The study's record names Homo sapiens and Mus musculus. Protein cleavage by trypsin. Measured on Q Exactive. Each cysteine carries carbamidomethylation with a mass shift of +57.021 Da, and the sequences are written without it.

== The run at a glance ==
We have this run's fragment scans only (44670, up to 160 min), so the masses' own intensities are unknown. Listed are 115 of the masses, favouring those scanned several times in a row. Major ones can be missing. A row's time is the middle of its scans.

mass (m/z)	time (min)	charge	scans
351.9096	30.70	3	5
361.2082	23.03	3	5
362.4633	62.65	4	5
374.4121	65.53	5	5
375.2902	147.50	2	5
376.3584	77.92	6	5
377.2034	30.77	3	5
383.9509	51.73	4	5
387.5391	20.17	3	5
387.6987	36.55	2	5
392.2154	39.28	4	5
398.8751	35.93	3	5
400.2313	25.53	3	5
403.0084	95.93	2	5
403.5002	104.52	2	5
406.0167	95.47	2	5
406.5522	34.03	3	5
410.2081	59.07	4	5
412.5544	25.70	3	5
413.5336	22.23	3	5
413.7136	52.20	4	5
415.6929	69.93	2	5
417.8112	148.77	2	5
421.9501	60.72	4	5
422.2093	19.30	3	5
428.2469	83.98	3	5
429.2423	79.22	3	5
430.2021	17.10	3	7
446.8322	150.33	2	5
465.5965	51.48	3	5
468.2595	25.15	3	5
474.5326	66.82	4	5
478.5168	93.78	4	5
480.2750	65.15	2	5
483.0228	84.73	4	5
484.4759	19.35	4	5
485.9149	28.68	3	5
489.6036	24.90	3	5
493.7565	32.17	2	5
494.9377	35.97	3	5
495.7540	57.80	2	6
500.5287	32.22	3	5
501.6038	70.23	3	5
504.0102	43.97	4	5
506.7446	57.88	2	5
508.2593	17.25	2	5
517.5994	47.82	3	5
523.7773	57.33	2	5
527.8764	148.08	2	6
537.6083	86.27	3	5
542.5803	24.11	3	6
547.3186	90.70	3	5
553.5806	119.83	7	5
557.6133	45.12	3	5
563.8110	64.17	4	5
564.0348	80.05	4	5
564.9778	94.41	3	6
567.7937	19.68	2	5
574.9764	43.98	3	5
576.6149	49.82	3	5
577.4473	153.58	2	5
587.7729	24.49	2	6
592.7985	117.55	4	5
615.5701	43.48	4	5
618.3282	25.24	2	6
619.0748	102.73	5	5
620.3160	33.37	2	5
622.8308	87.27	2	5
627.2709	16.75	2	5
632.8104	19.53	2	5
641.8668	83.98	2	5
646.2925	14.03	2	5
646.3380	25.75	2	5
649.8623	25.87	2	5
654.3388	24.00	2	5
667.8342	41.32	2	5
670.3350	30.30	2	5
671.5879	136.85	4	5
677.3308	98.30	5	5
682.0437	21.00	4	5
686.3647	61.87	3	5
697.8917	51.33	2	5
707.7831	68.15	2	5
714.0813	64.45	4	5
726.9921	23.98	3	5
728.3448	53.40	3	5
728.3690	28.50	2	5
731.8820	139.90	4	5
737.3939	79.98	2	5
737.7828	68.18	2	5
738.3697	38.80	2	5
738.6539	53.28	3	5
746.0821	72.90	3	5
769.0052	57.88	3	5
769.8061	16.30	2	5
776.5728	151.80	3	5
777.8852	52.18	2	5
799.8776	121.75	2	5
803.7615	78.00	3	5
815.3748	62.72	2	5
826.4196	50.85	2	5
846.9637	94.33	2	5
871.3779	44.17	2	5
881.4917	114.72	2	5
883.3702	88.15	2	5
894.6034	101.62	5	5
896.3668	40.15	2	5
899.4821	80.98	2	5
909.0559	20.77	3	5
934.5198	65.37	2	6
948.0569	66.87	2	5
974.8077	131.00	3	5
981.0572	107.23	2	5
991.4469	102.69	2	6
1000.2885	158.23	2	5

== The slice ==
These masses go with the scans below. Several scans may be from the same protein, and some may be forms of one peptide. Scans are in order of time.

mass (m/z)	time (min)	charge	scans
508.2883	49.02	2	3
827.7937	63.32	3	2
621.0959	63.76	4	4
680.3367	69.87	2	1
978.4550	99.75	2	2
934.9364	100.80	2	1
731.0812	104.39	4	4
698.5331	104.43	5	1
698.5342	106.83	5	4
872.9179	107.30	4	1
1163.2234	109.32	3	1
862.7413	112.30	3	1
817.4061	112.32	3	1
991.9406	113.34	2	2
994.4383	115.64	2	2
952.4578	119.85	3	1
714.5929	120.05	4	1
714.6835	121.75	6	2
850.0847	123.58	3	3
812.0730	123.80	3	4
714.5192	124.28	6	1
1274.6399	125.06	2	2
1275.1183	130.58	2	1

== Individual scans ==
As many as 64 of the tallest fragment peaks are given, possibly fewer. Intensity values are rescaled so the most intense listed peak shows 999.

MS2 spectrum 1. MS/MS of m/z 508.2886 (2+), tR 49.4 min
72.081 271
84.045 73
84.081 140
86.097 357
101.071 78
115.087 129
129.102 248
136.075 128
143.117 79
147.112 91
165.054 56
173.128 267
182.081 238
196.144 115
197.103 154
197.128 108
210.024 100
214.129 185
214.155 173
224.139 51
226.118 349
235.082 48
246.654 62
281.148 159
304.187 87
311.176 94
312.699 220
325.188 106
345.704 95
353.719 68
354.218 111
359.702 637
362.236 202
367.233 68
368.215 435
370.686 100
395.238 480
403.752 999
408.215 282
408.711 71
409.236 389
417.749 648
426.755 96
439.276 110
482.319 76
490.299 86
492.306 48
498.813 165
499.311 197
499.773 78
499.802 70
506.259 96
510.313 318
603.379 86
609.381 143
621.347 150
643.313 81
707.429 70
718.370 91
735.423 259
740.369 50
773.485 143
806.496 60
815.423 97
Peaks accounted for:
182.081  y1+
281.148  y2+
506.259  y4+
214.129  b2+
439.276  b4+
510.313  b5+
304.187  b6++
735.423  b7+
368.215  b7++
417.749  b8++
197.103  b2-NH3+
492.306  b5-H2O+
246.654  b5-H2O++
359.702  b7-NH3++
409.236  b8-NH3++
482.319  a5+
707.429  a7+
499.773  parent-NH3++
325.188  int PQV
72.081  immonium V
84.045  immonium Q-NH3
84.081  immonium K-NH3
101.071  immonium Q
136.075  immonium Y
Peptide call: GRPKAPQVY (prob. 99%)
Protein: Ig gamma-1 chain C region secreted form (Ighg1, P01868, Mus musculus)

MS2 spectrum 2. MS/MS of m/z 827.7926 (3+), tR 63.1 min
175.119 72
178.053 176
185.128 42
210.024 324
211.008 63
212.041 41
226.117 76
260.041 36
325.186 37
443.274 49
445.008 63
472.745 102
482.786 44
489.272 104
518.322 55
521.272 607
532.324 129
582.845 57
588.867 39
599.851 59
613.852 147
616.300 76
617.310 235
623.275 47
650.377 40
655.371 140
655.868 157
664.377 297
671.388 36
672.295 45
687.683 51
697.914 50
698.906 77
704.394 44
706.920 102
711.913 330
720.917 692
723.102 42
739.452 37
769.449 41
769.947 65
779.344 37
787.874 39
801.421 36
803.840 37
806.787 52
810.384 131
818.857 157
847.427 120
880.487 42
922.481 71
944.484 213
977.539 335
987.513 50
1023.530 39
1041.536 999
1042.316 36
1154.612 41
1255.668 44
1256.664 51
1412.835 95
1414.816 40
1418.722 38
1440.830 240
Peaks accounted for:
847.427  y7+
944.484  y8+
472.745  y8++
1041.536  y9+
521.272  y9++
1154.612  y10+
1255.668  y11+
1418.722  y12+
443.274  b4+
739.452  b7+
482.786  b9++
532.324  b10++
613.852  b11++
664.377  b12++
1440.830  b13+
720.917  b13++
769.449  b14++
880.487  y8-CH4SO+
977.539  y9-CH4SO+
1023.530  y9-H2O+
489.272  y9-CH4SO++
655.371  b12-H2O++
655.868  b12-NH3++
711.913  b13-H2O++
1412.835  a13+
226.117  int PQ
325.186  int PQV
769.947  b14++ iso1
1256.664  y11+ iso1
Peptide call: TKGRPKAPQVYTIPPPKEQM[Oxidation]AK (prob. 90%)
Protein: Ig gamma-1 chain C region secreted form (Ighg1, P01868, Mus musculus)

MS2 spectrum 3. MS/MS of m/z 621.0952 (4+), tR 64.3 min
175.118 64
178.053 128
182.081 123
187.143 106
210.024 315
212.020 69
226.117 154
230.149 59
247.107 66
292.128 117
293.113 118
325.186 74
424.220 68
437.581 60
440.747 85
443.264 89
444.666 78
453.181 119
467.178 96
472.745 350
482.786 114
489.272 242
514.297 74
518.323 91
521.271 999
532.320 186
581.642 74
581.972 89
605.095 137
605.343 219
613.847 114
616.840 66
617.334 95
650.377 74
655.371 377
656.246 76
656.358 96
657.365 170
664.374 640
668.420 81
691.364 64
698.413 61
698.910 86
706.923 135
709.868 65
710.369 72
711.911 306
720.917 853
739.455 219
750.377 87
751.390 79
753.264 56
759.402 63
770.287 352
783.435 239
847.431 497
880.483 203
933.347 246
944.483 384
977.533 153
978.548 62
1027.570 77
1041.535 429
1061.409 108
The same neutral mass as scan 2, at another charge. The peaks in common include scan 2's b11++, b12++, b13++, y7+, y8+, y8++, y9+ and y9++.
Peaks accounted for:
750.377  y6+
847.431  y7+
424.220  y7++
944.483  y8+
472.745  y8++
1041.535  y9+
521.271  y9++
709.868  y12++
759.402  y13++
581.642  y15+++
230.149  b2+
668.420  b6+
739.455  b7+
482.786  b9++
532.320  b10++
613.847  b11++
664.374  b12++
720.917  b13++
783.435  y7-CH4SO+
880.483  y8-CH4SO+
440.747  y8-CH4SO++
977.533  y9-CH4SO+
489.272  y9-CH4SO++
605.343  b11-NH3++
655.371  b12-H2O++
711.911  b13-H2O++
605.095  parent-CH4SO++++
616.840  parent-NH3++++
226.117  int PQ
325.186  int PQV
581.972  y15+++ iso1
710.369  y12++ iso1
Peptide call: TKGRPKAPQVYTIPPPKEQM[Oxidation]AK (prob. 99%)
Protein: Ig gamma-1 chain C region secreted form (Ighg1, P01868, Mus musculus)

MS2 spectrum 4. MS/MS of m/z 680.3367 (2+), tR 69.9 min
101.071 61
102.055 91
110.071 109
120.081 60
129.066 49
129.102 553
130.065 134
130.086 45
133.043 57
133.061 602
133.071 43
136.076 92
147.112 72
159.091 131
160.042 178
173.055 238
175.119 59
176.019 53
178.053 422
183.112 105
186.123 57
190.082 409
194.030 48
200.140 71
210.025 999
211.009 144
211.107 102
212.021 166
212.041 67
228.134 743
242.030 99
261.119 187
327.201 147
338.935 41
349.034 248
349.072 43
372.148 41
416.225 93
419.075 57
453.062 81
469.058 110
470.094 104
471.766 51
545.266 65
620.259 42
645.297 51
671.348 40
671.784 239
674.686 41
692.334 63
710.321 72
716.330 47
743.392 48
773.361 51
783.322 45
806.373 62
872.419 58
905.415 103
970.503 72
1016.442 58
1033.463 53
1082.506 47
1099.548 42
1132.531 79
Peaks accounted for:
133.061  y1+
190.082  y2+
261.119  y3+
905.415  y8+
1033.463  y9+
1132.531  y10+
228.134  b2+
327.201  b3+
970.503  b8+
1099.548  b9+
173.055  y2-NH3+
372.148  y4-H2O+
1016.442  y9-NH3+
211.107  b2-NH3+
1082.506  b9-NH3+
200.140  a2+
101.071  immonium Q
102.055  immonium E
159.091  immonium W
Peptide call: LNVQKSNWEAGN (prob. 99%)
Protein: Ig gamma-1 chain C region secreted form (Ighg1, P01868, Mus musculus)

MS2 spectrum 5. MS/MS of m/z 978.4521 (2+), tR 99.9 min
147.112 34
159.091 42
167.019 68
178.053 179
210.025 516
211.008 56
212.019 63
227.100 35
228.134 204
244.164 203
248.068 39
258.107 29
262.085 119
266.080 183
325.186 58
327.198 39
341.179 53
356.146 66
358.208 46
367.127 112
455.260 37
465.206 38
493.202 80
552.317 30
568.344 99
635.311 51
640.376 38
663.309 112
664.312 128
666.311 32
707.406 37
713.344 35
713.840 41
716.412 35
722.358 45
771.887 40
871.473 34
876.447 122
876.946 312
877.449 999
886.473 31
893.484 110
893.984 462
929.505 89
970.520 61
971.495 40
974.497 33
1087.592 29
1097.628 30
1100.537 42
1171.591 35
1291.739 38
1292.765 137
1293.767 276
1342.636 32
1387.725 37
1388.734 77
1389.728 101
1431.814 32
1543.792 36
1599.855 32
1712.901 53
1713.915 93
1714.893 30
Peaks accounted for:
266.080  y2+
367.127  y3+
228.134  b2+
327.198  b3+
455.260  b4+
248.068  y2-H2O+
713.344  b13-NH3++
159.091  immonium W
713.840  b13-NH3++ iso1
Peptide call: LNVQKSNWEAGNTFTCS (prob. 85%)
Protein: Ig gamma-1 chain C region secreted form (Ighg1, P01868, Mus musculus)

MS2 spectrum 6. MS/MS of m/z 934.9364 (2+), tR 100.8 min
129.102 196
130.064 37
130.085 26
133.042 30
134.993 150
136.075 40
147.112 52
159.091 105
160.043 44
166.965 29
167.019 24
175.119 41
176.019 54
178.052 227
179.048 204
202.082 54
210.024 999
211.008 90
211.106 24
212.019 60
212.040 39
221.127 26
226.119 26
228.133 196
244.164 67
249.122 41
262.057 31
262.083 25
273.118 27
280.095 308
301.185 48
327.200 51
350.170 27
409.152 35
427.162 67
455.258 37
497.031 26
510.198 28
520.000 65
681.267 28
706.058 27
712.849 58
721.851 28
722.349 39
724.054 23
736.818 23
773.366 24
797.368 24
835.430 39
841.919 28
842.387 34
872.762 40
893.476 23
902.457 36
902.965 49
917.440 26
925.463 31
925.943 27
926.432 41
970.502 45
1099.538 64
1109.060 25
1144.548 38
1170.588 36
Compared with scan 5, this peptide measures about 87.03 Da lighter. Recurring here: scan 5's b2+, b3+ and b4+. Shifted by that mass: scan 5's y2+ to 179.048 (y1+ here), y3+ to 280.095 (y2+ here).
Peaks accounted for:
179.048  y1+
280.095  y2+
427.162  y3+
228.133  b2+
327.200  b3+
455.258  b4+
970.502  b8+
1099.538  b9+
1170.588  b10+
721.851  b13++
262.083  y2-H2O+
409.152  y3-H2O+
510.198  y4-H2O+
681.267  y6-H2O+
211.106  b2-NH3+
712.849  b13-H2O++
273.118  int GNT
350.170  int TFT
133.042  immonium C(cam)
159.091  immonium W
722.349  b13++ iso1
Peptide call: LNVQKSNWEAGNTFTC (prob. 99%)
Protein: Ig gamma-1 chain C region secreted form (Ighg1, P01868, Mus musculus)

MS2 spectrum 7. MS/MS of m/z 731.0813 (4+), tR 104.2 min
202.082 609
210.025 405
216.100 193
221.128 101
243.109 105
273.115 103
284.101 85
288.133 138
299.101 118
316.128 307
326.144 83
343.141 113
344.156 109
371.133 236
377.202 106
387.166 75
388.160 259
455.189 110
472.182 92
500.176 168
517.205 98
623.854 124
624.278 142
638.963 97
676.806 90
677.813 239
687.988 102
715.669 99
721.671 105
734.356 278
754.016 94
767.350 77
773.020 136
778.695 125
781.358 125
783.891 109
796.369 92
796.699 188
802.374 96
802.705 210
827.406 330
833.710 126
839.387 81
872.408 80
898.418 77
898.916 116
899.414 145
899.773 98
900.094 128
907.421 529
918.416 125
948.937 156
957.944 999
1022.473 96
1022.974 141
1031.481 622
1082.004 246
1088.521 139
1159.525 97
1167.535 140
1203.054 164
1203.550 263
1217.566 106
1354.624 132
Peaks accounted for:
377.202  y3+
781.358  y6+
918.416  y7+
1088.521  y9+
1217.566  y10+
1354.624  y11+
677.813  y11++
734.356  y12++
783.891  y13++
827.406  y14++
907.421  y15++
957.944  y16++
638.963  y16+++
1031.481  y17++
687.988  y17+++
1082.004  y18++
721.671  y18+++
1167.535  y20++
778.695  y20+++
1203.054  y21++
802.374  y21+++
202.082  b2+
388.160  b3+
517.205  b4+
898.418  y15-H2O++
898.916  y15-NH3++
948.937  y16-H2O++
1022.473  y17-H2O++
1022.974  y17-NH3++
371.133  b3-NH3+
500.176  b4-NH3+
216.100  int NT
243.109  int AGN
288.133  int WE-CO
316.128  int WE
344.156  int AGNT
387.166  int WEA
802.705  y21+++ iso1
899.414  y15-NH3++ iso1
1203.550  y21++ iso1
Peptide call: SNWEAGNTFTCSVLHEGLHNHH[Oxidation]TEK (prob. 35%) or SNWEAGNTFTCSVLHEGLHNH[Oxidation]HTEK (prob. 35%)
Protein: Ig gamma-1 chain C region secreted form (Ighg1, P01868, Mus musculus), if the peptide is right

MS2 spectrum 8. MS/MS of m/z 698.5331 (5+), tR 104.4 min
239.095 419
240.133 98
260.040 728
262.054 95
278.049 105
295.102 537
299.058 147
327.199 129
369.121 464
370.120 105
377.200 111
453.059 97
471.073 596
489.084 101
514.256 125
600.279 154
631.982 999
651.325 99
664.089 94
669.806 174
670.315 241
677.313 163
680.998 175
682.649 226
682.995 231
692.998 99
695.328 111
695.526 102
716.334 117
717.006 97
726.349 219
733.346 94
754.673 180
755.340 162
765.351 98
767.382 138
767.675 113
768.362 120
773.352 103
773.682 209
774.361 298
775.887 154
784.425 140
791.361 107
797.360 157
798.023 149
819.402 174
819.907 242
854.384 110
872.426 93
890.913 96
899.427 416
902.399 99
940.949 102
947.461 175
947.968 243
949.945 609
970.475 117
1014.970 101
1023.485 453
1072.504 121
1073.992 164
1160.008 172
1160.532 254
Peaks accounted for:
377.200  y3+
514.256  y4+
651.325  y5+
765.351  y6+
1072.504  y9+
669.806  y11++
726.349  y12++
775.887  y13++
819.402  y14++
899.427  y15++
949.945  y16++
1023.485  y17++
682.649  y17+++
1073.992  y18++
716.334  y18+++
754.673  y19+++
1160.008  y20++
773.682  y20+++
797.360  y21+++
902.399  y23+++
327.199  b3+
784.425  b7+
767.382  y13-NH3++
890.913  y15-NH3++
940.949  y16-H2O++
1014.970  y17-NH3++
819.907  y14++ iso1
Peptide call: LNVQKSNWEAGN[Deamidated]TFTCSVLHEGLHNHHTEK (prob. 85%) or LNVQKSNWEAGNTFTCSVLHEGLHNHHTEK via the M+1 peak (prob. 5%)
Protein: Ig gamma-1 chain C region secreted form (Ighg1, P01868, Mus musculus)

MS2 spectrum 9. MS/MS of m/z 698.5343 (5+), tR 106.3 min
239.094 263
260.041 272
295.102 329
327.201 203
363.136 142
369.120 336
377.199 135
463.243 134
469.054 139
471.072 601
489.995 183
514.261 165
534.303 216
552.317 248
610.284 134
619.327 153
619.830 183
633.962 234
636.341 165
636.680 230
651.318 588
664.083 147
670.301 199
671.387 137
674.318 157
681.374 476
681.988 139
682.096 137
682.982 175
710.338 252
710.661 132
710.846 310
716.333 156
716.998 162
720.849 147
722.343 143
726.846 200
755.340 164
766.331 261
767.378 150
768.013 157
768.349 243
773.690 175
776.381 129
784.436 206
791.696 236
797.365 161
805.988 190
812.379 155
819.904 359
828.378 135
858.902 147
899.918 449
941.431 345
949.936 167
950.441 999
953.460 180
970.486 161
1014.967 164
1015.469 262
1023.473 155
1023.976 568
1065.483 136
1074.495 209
Peaks accounted for:
377.199  y3+
514.261  y4+
651.318  y5+
670.301  y11++
726.846  y12++
776.381  y13++
819.904  y14++
899.918  y15++
950.441  y16++
633.962  y16+++
1023.976  y17++
682.982  y17+++
1074.495  y18++
773.690  y20+++
797.365  y21+++
327.201  b3+
784.436  b7+
767.378  y13-H2O++
941.431  y16-H2O++
1014.967  y17-H2O++
1015.469  y17-NH3++
1065.483  y18-H2O++
Peptide call: LNVQKSNWEAGNTFTCSVLHEGLHN[Deamidated]HHTEK (prob. 50%)
Protein: Ig gamma-1 chain C region secreted form (Ighg1, P01868, Mus musculus), if the peptide is right

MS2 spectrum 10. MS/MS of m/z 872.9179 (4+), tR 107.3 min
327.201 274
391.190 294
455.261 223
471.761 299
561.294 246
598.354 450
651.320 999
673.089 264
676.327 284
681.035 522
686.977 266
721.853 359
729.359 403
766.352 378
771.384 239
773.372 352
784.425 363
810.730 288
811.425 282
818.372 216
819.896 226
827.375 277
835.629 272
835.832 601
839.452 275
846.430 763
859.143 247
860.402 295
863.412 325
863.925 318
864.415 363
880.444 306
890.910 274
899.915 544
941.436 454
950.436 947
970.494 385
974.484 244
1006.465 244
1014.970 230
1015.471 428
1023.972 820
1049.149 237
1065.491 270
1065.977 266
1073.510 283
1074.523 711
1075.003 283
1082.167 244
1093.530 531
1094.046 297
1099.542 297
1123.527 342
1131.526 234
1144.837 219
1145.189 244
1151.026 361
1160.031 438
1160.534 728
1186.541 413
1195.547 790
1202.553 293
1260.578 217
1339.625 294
The same neutral mass as scan 8, at another charge, but 3 min later. A modification may sit on another residue here, which would move the fragments between the two sites. Recurring here: that scan's b3+, b7+, y5+ and y20++.
Peaks accounted for:
651.320  y5+
766.352  y6+
1073.510  y9+
1202.553  y10+
1339.625  y11+
819.896  y14++
899.915  y15++
950.436  y16++
1023.972  y17++
1131.526  y19++
1160.031  y20++
1195.547  y21++
327.201  b3+
455.261  b4+
784.425  b7+
1099.542  b9+
721.853  b13++
890.910  y15-H2O++
941.436  y16-H2O++
1014.970  y17-H2O++
1015.471  y17-NH3++
1065.491  y18-H2O++
1065.977  y18-NH3++
1151.026  y20-H2O++
1186.541  y21-H2O++
1160.534  y20++ iso1
Peptide call: LNVQKSNWEAGNTFTCSVLHEGLHN[Deamidated]HHTEK (prob. 98%)
Protein: Ig gamma-1 chain C region secreted form (Ighg1, P01868, Mus musculus)

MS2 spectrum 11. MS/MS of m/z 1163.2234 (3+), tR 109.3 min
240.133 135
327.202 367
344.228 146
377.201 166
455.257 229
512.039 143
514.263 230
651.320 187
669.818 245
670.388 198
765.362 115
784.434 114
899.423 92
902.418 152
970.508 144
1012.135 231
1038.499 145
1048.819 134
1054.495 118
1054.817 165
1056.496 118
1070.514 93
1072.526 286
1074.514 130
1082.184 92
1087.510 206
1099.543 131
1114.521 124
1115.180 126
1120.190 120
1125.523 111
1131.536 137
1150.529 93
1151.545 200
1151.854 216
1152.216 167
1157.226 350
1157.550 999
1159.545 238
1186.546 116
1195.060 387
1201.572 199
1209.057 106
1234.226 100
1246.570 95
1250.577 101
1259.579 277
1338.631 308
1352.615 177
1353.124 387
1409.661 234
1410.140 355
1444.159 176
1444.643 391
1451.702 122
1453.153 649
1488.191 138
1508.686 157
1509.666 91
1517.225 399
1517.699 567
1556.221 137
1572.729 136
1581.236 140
Against scan 8, the neutral mass is about 0.98 Da lighter. Shared peaks include that scan's b7+, y3+, y4+, y5+, y6+, y9+, y11++ and y15++.
Peaks accounted for:
377.201  y3+
514.263  y4+
651.320  y5+
765.362  y6+
902.418  y7+
1072.526  y9+
1201.572  y10+
1338.631  y11+
669.818  y11++
1451.702  y12+
899.423  y15++
1159.545  y20++
1195.060  y21++
1259.579  y22++
1352.615  y23++
1409.661  y24++
1453.153  y25++
1517.225  y26++
1581.236  y27++
1054.495  y27+++
1087.510  y28+++
1125.523  y29+++
327.202  b3+
455.257  b4+
670.388  b6+
784.434  b7+
970.508  b8+
1099.543  b9+
1556.221  b27++
1150.529  y20-H2O++
1186.546  y21-NH3++
1250.577  y22-H2O++
1444.159  y25-H2O++
1444.643  y25-NH3++
1508.686  y26-NH3++
1572.729  b14-NH3+
1353.124  b24-H2O++
1157.226  parent-H2O+++
1157.550  parent-NH3+++
Peptide call: LNVQKSNWEAGNTFTCSVLHEGLHNHHTEK (prob. 99%)
Protein: Ig gamma-1 chain C region secreted form (Ighg1, P01868, Mus musculus)

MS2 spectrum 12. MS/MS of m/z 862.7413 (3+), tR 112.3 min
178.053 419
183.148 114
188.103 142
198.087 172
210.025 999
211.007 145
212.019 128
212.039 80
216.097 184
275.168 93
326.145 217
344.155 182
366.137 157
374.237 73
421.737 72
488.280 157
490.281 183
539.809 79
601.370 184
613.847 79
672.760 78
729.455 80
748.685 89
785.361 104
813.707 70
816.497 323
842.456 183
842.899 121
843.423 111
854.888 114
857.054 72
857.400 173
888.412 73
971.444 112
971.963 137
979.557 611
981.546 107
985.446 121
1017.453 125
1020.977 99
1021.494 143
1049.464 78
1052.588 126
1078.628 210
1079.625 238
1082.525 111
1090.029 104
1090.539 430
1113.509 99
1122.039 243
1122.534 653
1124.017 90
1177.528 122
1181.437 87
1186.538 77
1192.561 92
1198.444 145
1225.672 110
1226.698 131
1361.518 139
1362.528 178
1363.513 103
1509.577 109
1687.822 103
Peaks accounted for:
275.168  y2+
374.237  y3+
488.280  y4+
601.370  y5+
729.455  y6+
816.497  y7+
979.557  y8+
490.281  y8++
1078.628  y9+
539.809  y9++
1225.672  y10+
1122.039  y19++
216.097  b2+
344.155  b3+
1198.444  b11+
1361.518  b12+
1090.029  y19-CH4SO++
1113.509  y19-NH3++
1177.528  y20-NH3++
198.087  b2-H2O+
326.145  b3-H2O+
1181.437  b11-NH3+
188.103  a2+
857.054  parent-NH3+++
1079.625  y9+ iso1
1362.528  b12+ iso1
Peptide call: NTQPIM[Oxidation]DTDGSYFVYSKLNVQK, carrying a sodium ion in place of a proton (+21.982 Da) at an undetermined site (prob. 85%)
Protein: Ig gamma-1 chain C region secreted form (Ighg1, P01868, Mus musculus) (or a close relative)

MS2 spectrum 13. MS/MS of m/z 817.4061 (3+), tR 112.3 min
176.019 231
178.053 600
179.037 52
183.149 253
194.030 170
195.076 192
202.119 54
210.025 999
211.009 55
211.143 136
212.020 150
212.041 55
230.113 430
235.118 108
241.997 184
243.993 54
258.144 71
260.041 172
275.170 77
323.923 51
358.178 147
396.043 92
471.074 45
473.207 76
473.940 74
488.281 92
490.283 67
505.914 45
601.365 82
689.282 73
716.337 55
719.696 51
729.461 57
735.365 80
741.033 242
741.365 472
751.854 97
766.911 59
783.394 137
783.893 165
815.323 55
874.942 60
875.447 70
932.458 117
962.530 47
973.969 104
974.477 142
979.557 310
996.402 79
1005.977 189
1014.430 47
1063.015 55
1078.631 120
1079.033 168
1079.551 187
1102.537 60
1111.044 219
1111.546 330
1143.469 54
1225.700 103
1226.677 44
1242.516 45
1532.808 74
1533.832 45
Relative to scan 12, this peptide measures about 136.01 Da lighter. The peaks in common include scan 12's y2+, y4+, y5+, y6+, y8+, y8++ and y9+.
Peaks accounted for:
275.170  y2+
488.281  y4+
601.365  y5+
729.461  y6+
979.557  y8+
490.283  y8++
1078.631  y9+
1225.700  y10+
1532.808  y13+
766.911  y13++
874.942  y15++
932.458  y16++
1005.977  y17++
1111.044  y19++
741.033  y19+++
230.113  b2+
258.144  y2-NH3+
962.530  y8-NH3+
1102.537  y19-NH3++
202.119  a2+
358.178  int PIM[Oxidation]
473.207  int PIM[Oxidation]D
689.282  int PIM[Oxidation]DTD
741.365  y19+++ iso1
875.447  y15++ iso1
1111.546  y19++ iso1
Peptide call: TQPIM[Oxidation]DTDGSYFVYSKLNVQK (prob. 99%)
Protein: Ig gamma-1 chain C region secreted form (Ighg1, P01868, Mus musculus) (or a close relative)

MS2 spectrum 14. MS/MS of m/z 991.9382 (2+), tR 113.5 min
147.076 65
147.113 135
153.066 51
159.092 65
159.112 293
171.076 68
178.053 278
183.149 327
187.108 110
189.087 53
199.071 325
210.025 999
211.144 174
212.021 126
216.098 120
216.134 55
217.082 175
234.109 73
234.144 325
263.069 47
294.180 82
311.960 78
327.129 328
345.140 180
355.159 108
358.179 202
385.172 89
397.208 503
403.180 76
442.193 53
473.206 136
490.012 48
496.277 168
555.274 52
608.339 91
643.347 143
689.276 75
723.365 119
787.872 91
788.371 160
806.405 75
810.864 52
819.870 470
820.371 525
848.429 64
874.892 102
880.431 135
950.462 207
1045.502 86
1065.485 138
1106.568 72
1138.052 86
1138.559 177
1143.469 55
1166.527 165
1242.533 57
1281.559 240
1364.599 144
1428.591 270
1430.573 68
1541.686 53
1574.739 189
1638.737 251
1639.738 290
Peaks accounted for:
147.113  y1+
234.144  y2+
397.208  y3+
496.277  y4+
643.347  y5+
806.405  y6+
950.462  y8+
1065.485  y9+
1166.527  y10+
1281.559  y11+
1428.591  y12+
1541.686  y13+
1638.737  y14+
819.870  y14++
217.082  b2+
345.140  b3+
442.193  b4+
555.274  b5+
216.134  y2-H2O+
1364.599  y12-CH4SO+
1574.739  y14-CH4SO+
787.872  y14-CH4SO++
810.864  y14-H2O++
874.892  y15-H2O++
199.071  b2-H2O+
327.129  b3-H2O+
189.087  a2+
183.149  int PI-CO
211.144  int PI
263.069  int M[Oxidation]D
358.179  int PIM[Oxidation]
473.206  int PIM[Oxidation]D
689.276  int PIM[Oxidation]DTD
788.371  y14-CH4SO++ iso1
820.371  y14++ iso1
1639.738  y14+ iso1
Peptide call: N[Deamidated]TQPIM[Oxidation]DTDGSYFVYSK (prob. 95%)
Protein: Ig gamma-1 chain C region secreted form (Ighg1, P01868, Mus musculus) (or a close relative)

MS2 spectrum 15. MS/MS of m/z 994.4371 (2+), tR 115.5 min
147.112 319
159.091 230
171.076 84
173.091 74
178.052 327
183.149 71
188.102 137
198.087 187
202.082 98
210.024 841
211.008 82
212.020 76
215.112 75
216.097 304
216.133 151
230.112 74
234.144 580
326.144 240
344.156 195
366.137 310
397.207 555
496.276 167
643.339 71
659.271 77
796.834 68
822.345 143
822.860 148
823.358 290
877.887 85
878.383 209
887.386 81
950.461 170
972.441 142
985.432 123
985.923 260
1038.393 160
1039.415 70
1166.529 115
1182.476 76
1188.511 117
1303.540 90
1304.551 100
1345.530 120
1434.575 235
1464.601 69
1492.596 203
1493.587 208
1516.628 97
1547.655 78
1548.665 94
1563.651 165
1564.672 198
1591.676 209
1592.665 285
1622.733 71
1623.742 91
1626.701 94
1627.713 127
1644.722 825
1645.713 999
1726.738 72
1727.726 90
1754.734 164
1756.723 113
Against scan 12, this peptide measures about 598.34 Da lighter. Recurring here: that scan's b2+ and b3+. Shifted by that mass, divided by the ion's charge: that scan's y19++ to 822.860 (y14++ here).
Peaks accounted for:
147.112  y1+
234.144  y2+
397.207  y3+
496.276  y4+
643.339  y5+
950.461  y8+
1166.529  y10+
1303.540  y11+
1434.575  y12+
1547.655  y13+
1644.722  y14+
822.860  y14++
216.097  b2+
344.156  b3+
822.345  b7+
1182.476  b11+
1345.530  b12+
1492.596  b13+
1591.676  b14+
1754.734  b15+
216.133  y2-H2O+
1626.701  y14-H2O+
1627.713  y14-NH3+
877.887  y15-H2O++
878.383  y15-NH3++
198.087  b2-H2O+
326.144  b3-H2O+
188.102  a2+
1464.601  a13+
1726.738  a15+
985.432  parent-H2O++
985.923  parent-NH3++
230.112  int TQ
823.358  y14++ iso1
1304.551  y11+ iso1
1493.587  b13+ iso1
1548.665  y13+ iso1
1592.665  b14+ iso1
1645.713  y14+ iso1
Peptide call: NTQPIMDTDGSYFVYSK with a sodium ion in place of a proton (+21.982 Da); the site is not settled (prob. 90%)
Protein: Ig gamma-1 chain C region secreted form (Ighg1, P01868, Mus musculus) (or a close relative)

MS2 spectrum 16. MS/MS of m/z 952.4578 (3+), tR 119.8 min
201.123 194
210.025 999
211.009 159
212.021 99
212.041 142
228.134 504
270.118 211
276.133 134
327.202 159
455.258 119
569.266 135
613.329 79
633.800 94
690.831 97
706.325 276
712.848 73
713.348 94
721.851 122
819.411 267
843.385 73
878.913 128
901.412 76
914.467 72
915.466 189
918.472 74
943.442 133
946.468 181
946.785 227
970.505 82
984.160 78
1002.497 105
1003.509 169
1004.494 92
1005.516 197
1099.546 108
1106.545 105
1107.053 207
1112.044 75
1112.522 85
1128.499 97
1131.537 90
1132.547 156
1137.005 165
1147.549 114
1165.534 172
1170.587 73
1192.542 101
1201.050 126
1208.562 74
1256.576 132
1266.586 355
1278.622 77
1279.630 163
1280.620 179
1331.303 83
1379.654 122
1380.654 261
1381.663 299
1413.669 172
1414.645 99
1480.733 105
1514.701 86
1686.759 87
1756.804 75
Compared with scan 11, this peptide measures about 632.30 Da lighter. The peaks in common include scan 11's b3+, b4+, b8+ and b9+. Shifted by that mass, divided by the ion's charge: scan 11's y7+ to 270.118 (y2+ here), y10+ to 569.266 (y5+ here), y11+ to 706.325 (y6+ here), y12+ to 819.411 (y7+ here), y20++ to 843.385 (y15++ here).
Peaks accounted for:
270.118  y2+
569.266  y5+
706.325  y6+
819.411  y7+
918.472  y8+
1005.516  y9+
1165.534  y10+
1266.586  y11+
633.800  y11++
1413.669  y12+
1514.701  y13+
843.385  y15++
1756.804  y16+
878.913  y16++
943.442  y17++
1137.005  y20++
1201.050  y21++
228.134  b2+
327.202  b3+
455.258  b4+
970.505  b8+
1099.546  b9+
1170.587  b10+
721.851  b13++
1208.562  b21++
276.133  y5-H2O++
1147.549  y10-H2O+
1128.499  y20-NH3++
1192.542  y21-NH3++
1256.576  y22-NH3++
712.848  b13-H2O++
713.348  b13-NH3++
946.785  parent-NH3+++
Peptide call: LNVQKSNWEAGNTFTCSVLHEGLHN (prob. 99%)
Protein: Ig gamma-1 chain C region secreted form (Ighg1, P01868, Mus musculus)

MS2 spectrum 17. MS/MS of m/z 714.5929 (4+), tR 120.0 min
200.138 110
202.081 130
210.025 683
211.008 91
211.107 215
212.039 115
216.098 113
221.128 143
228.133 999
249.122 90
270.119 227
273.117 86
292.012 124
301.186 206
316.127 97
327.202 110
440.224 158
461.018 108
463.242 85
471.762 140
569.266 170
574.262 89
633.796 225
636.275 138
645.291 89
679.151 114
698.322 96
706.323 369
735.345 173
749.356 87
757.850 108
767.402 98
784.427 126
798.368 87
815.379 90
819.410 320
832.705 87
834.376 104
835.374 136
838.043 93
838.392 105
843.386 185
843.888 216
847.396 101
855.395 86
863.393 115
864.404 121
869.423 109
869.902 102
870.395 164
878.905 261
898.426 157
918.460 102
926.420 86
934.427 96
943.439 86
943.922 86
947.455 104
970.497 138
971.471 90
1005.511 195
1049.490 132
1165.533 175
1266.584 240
The same neutral mass as scan 16, in a different charge state and at about the same time. The peaks in common include that scan's y6+, y7+, y9+, y10+, y11+, y11++, y15++ and y16++.
Peaks accounted for:
270.119  y2+
440.224  y4+
569.266  y5+
706.323  y6+
819.410  y7+
1005.511  y9+
1165.533  y10+
1266.584  y11+
633.796  y11++
757.850  y13++
843.386  y15++
878.905  y16++
228.133  b2+
327.202  b3+
784.427  b7+
574.262  y10-H2O++
698.322  y12-H2O++
834.376  y15-H2O++
869.902  y16-H2O++
870.395  y16-NH3++
934.427  y17-H2O++
211.107  b2-NH3+
767.402  b7-NH3+
200.138  a2+
202.081  int SN
216.098  int NT
221.128  int TF-CO
249.122  int TF
273.117  int GNT
316.127  int WE
843.888  y15++ iso1
Peptide call: LNVQKSNWEAGNTFTCSVLHEGLHN (prob. 99%)
Protein: Ig gamma-1 chain C region secreted form (Ighg1, P01868, Mus musculus)

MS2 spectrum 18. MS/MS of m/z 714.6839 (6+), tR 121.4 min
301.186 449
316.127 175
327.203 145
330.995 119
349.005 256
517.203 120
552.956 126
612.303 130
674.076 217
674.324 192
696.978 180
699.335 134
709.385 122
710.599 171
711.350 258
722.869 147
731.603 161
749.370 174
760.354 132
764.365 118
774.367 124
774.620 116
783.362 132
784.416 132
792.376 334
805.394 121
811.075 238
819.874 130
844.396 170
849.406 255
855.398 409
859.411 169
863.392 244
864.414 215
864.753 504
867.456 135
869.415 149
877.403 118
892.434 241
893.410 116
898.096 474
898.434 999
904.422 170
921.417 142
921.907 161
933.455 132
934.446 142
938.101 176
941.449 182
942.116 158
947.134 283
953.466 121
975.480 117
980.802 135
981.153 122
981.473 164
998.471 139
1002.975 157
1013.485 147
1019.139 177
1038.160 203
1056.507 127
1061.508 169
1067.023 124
Peaks accounted for:
301.186  y3+
612.303  y6+
722.869  y13++
933.455  y17++
711.350  y19+++
811.075  y22+++
864.414  y23+++
898.096  y24+++
947.134  y25+++
980.802  y26+++
1061.508  y29+++
327.203  b3+
784.416  b7+
953.466  b8-NH3+
1067.023  b19-NH3++
517.203  int SNWE
864.753  y23+++ iso1
898.434  y24+++ iso1
Peptide call: LNVQKSNWEAGNTFTCSVLHEGLHNHHTEKSLSHSPGK via the M+2 peak (prob. 45%) or LNVQKSNWEAGNTFTCSVLHEGLHN[Deamidated]HHTEKSLSHSPGK via the M+1 peak (prob. 20%) or LNVQKSNWEAGN[Deamidated]TFTCSVLHEGLHNHHTEKSLSHSPGK via the M+1 peak (prob. 10%)
Protein: Ig gamma-1 chain C region secreted form (Ighg1, P01868, Mus musculus), if the peptide is right

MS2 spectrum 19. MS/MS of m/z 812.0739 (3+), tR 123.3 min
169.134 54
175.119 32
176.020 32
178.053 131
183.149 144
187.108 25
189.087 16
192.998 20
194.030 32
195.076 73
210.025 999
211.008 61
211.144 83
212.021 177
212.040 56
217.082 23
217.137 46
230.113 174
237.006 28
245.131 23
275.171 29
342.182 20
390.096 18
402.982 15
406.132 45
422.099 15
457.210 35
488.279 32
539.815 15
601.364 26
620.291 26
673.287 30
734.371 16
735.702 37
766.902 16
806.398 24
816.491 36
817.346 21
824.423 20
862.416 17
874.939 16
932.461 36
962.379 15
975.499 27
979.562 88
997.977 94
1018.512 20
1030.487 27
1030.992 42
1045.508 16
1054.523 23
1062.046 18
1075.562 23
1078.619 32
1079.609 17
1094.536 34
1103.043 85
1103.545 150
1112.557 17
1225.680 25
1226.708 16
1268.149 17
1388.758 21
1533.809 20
Relative to scan 13, this peptide measures about 16.00 Da lighter. The peaks in common include scan 13's y4+, y5+, y8+, y9+, y10+, y13++, y15++ and y16++. Shifted by that mass, divided by the ion's charge: that scan's y17++ to 997.977, y19++ to 1103.043, y19+++ to 735.702.
Peaks accounted for:
275.171  y2+
488.279  y4+
601.364  y5+
816.491  y7+
979.562  y8+
1078.619  y9+
539.815  y9++
1225.680  y10+
1388.758  y11+
766.902  y13++
824.423  y14++
874.939  y15++
932.461  y16++
997.977  y17++
1054.523  y18++
1103.043  y19++
735.702  y19+++
230.113  b2+
1030.992  b18++
1045.508  y18-H2O++
1094.536  y19-NH3++
806.398  parent-NH3+++
342.182  int PIM
457.210  int PIMD
673.287  int PIMDTD
1103.545  y19++ iso1
Peptide call: TQPIMDTDGSYFVYSKLNVQK (prob. 99%)
Protein: Ig gamma-1 chain C region secreted form (Ighg1, P01868, Mus musculus) (or a close relative)

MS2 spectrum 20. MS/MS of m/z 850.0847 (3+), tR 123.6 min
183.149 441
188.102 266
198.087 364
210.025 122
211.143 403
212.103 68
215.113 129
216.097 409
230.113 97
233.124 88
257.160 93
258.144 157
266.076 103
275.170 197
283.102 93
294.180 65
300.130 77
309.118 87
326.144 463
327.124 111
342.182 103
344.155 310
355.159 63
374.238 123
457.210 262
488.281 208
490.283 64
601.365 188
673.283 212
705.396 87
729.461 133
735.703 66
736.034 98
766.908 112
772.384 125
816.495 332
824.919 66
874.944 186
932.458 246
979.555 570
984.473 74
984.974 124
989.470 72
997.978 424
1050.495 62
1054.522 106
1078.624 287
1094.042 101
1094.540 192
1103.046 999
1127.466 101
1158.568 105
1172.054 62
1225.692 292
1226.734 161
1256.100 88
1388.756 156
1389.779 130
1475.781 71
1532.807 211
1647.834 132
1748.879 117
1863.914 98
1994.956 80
Against scan 19, the neutral mass is about 114.03 Da heavier. The peaks in common include that scan's y11+, y13++, y15++, y16++, y17++, y18++, y19++ and y19+++. Shifted by that mass: that scan's b2+ to 344.155 (b3+ here).
Peaks accounted for:
275.170  y2+
374.238  y3+
488.281  y4+
601.365  y5+
729.461  y6+
816.495  y7+
979.555  y8+
490.283  y8++
1078.624  y9+
1225.692  y10+
1388.756  y11+
1475.781  y12+
1532.807  y13+
766.908  y13++
1647.834  y14+
1748.879  y15+
874.944  y15++
1863.914  y16+
932.458  y16++
1994.956  y17+
997.978  y17++
1054.522  y18++
1103.046  y19++
735.703  y19+++
216.097  b2+
344.155  b3+
257.160  y2-H2O+
258.144  y2-NH3+
989.470  y17-NH3++
1094.042  y19-H2O++
1094.540  y19-NH3++
1158.568  y20-NH3++
198.087  b2-H2O+
326.144  b3-H2O+
188.102  a2+
183.149  int PI-CO
211.143  int PI
212.103  int TQ-H2O
230.113  int TQ
342.182  int PIM
457.210  int PIMD
673.283  int PIMDTD
736.034  y19+++ iso1
Peptide call: NTQPIMDTDGSYFVYSKLNVQK (prob. 99%)
Protein: Ig gamma-1 chain C region secreted form (Ighg1, P01868, Mus musculus) (or a close relative)

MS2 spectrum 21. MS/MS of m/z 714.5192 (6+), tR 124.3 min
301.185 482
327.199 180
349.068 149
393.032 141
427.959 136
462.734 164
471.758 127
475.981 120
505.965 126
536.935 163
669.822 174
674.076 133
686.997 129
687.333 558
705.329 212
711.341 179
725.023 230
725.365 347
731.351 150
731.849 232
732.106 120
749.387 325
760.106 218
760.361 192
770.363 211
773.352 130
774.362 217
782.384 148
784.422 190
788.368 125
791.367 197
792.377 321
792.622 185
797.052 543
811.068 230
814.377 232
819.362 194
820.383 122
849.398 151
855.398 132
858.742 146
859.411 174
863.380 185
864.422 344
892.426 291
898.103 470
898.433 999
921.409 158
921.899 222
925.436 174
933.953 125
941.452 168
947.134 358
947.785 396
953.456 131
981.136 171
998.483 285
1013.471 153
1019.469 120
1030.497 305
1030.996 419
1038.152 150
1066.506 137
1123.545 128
Peaks accounted for:
301.185  y3+
1066.506  y19++
711.341  y19+++
811.068  y22+++
864.422  y23+++
898.103  y24+++
947.134  y25+++
327.199  b3+
784.422  b7+
953.456  b8-NH3+
898.433  y24+++ iso1
Peptide call: LNVQKSNWEAGNTFTCSVLHEGLHNHHTEKSLSHSPGK via the M+1 peak (prob. 35%) or LNVQKSNWEAGNTFTCSVLHEGLHN[Deamidated]HHTEKSLSHSPGK (prob. 20%) or LNVQKSNWEAGN[Deamidated]TFTCSVLHEGLHNHHTEKSLSHSPGK (prob. 5%)
Protein: Ig gamma-1 chain C region secreted form (Ighg1, P01868, Mus musculus), if the peptide is right

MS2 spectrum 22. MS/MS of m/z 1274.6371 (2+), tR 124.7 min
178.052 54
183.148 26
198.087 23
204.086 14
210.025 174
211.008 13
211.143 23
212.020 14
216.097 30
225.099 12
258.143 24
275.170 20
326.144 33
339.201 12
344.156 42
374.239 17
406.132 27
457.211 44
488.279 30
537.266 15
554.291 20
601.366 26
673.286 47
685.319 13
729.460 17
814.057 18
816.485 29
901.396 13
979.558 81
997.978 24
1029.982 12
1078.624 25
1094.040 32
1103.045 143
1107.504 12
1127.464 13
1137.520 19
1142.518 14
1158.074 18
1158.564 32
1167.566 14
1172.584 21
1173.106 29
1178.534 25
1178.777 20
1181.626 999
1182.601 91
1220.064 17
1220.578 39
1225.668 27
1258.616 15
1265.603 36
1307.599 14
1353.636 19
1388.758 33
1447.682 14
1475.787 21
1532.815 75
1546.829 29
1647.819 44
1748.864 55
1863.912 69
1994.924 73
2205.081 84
Peaks accounted for:
275.170  y2+
374.239  y3+
488.279  y4+
601.366  y5+
729.460  y6+
816.485  y7+
979.558  y8+
1078.624  y9+
1388.758  y11+
1475.787  y12+
1532.815  y13+
1647.819  y14+
216.097  b2+
344.156  b3+
554.291  b5+
258.143  y2-NH3+
1094.040  y19-NH3++
1158.074  y20-NH3++
198.087  b2-H2O+
326.144  b3-H2O+
537.266  b5-NH3+
1265.603  parent-NH3++
339.201  int QPI
Peptide call: NTQPIMNTN[Deamidated]GSYFVYSKLNVQK via the M+1 peak (prob. 90%)
Protein: Ig gamma-1 chain C region secreted form (Ighg1, P01868, Mus musculus)

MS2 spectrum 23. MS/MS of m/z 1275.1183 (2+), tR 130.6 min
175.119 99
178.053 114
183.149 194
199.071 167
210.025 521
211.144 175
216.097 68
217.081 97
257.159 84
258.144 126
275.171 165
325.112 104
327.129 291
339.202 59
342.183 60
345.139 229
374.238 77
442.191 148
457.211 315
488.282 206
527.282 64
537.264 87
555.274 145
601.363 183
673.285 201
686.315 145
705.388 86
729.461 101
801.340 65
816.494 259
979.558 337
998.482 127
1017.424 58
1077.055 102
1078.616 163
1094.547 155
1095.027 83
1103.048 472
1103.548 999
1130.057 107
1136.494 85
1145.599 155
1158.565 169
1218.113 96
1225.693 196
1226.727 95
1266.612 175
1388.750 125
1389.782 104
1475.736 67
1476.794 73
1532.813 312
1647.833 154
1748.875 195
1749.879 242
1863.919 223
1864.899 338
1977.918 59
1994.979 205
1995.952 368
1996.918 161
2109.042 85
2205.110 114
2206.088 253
Relative to scan 20, the neutral mass is about 0.99 Da heavier. The peaks in common include scan 20's y10+, y11+, y13+, y14+, y15+, y16+, y17+ and y19++. Shifted by that mass: that scan's b2+ to 217.081, b3+ to 345.139.
Peaks accounted for:
275.171  y2+
374.238  y3+
488.282  y4+
601.363  y5+
729.461  y6+
816.494  y7+
979.558  y8+
1078.616  y9+
1225.693  y10+
1388.750  y11+
1532.813  y13+
1647.833  y14+
1748.875  y15+
1863.919  y16+
1994.979  y17+
2205.110  y19+
1103.048  y19++
217.081  b2+
345.139  b3+
442.191  b4+
555.274  b5+
686.315  b6+
801.340  b7+
1017.424  b9+
257.159  y2-H2O+
258.144  y2-NH3+
1977.918  y17-NH3+
1094.547  y19-NH3++
1158.565  y20-NH3++
199.071  b2-H2O+
327.129  b3-H2O+
537.264  b5-H2O+
527.282  a5+
1266.612  parent-NH3++
183.149  int PI-CO
211.144  int PI
339.202  int QPI
342.183  int PIM
457.211  int PIMD
673.285  int PIMDTD
1103.548  y19++ iso1
1749.879  y15+ iso1
Peptide call: N[Deamidated]TQPIMDTDGSYFVYSKLNVQK (prob. 95%)
Protein: Ig gamma-1 chain C region secreted form (Ighg1, P01868, Mus musculus) (or a close relative)

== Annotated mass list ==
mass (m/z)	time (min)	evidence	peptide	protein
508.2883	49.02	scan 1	GRPKAPQVY	Ighg1
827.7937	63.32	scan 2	TKGRPKAPQVYTIPPPKEQM[Oxidation]AK	Ighg1
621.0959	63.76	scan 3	TKGRPKAPQVYTIPPPKEQM[Oxidation]AK	Ighg1
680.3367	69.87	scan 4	LNVQKSNWEAGN	Ighg1
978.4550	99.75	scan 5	LNVQKSNWEAGNTFTCS	Ighg1
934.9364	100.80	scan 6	LNVQKSNWEAGNTFTC	Ighg1
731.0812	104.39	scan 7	SNWEAGNTFTCSVLHEGLHNHH[Oxidation]TEK (only a guess)	Ighg1, if the peptide is right
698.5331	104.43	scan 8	LNVQKSNWEAGN[Deamidated]TFTCSVLHEGLHNHHTEK	Ighg1
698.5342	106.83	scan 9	LNVQKSNWEAGNTFTCSVLHEGLHN[Deamidated]HHTEK (only a guess)	Ighg1, if the peptide is right
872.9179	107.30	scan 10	LNVQKSNWEAGNTFTCSVLHEGLHN[Deamidated]HHTEK	Ighg1
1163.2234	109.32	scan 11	LNVQKSNWEAGNTFTCSVLHEGLHNHHTEK	Ighg1
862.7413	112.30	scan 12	NTQPIM[Oxidation]DTDGSYFVYSKLNVQK plus a sodium ion in place of a proton (+21.982 Da), site not determined	Ighg1 (or a close relative)
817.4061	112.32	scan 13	TQPIM[Oxidation]DTDGSYFVYSKLNVQK	Ighg1 (or a close relative)
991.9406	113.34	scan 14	N[Deamidated]TQPIM[Oxidation]DTDGSYFVYSK	Ighg1 (or a close relative)
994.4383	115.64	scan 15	NTQPIMDTDGSYFVYSK with a sodium ion in place of a proton (+21.982 Da); the site is not settled	Ighg1 (or a close relative)
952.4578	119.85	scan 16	LNVQKSNWEAGNTFTCSVLHEGLHN	Ighg1
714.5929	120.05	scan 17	LNVQKSNWEAGNTFTCSVLHEGLHN	Ighg1
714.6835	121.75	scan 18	LNVQKSNWEAGNTFTCSVLHEGLHNHHTEKSLSHSPGK via the M+2 peak (only a guess)	Ighg1, if the peptide is right
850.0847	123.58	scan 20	NTQPIMDTDGSYFVYSKLNVQK	Ighg1 (or a close relative)
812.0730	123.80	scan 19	TQPIMDTDGSYFVYSKLNVQK	Ighg1 (or a close relative)
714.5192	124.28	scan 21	LNVQKSNWEAGNTFTCSVLHEGLHNHHTEKSLSHSPGK via the M+1 peak (only a guess)	Ighg1, if the peptide is right
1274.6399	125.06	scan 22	NTQPIMNTN[Deamidated]GSYFVYSKLNVQK via the M+1 peak	Ighg1
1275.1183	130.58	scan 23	N[Deamidated]TQPIMDTDGSYFVYSKLNVQK	Ighg1 (or a close relative)

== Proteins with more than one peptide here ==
- Scans 1, 2, 3, 4, 5, 6, 8, 10, 11, 12, 13, 14, 15, 16, 17, 19, 20, 22 and 23: 11 peptides of Ig gamma-1 chain C region secreted form (Ighg1, P01868, Mus musculus). These scans cover residues 216-237 and 270-316 of its 324 residues. 3 of the peptides could also come from a close relative. Scans 7, 9, 18 and 21 may belong here too.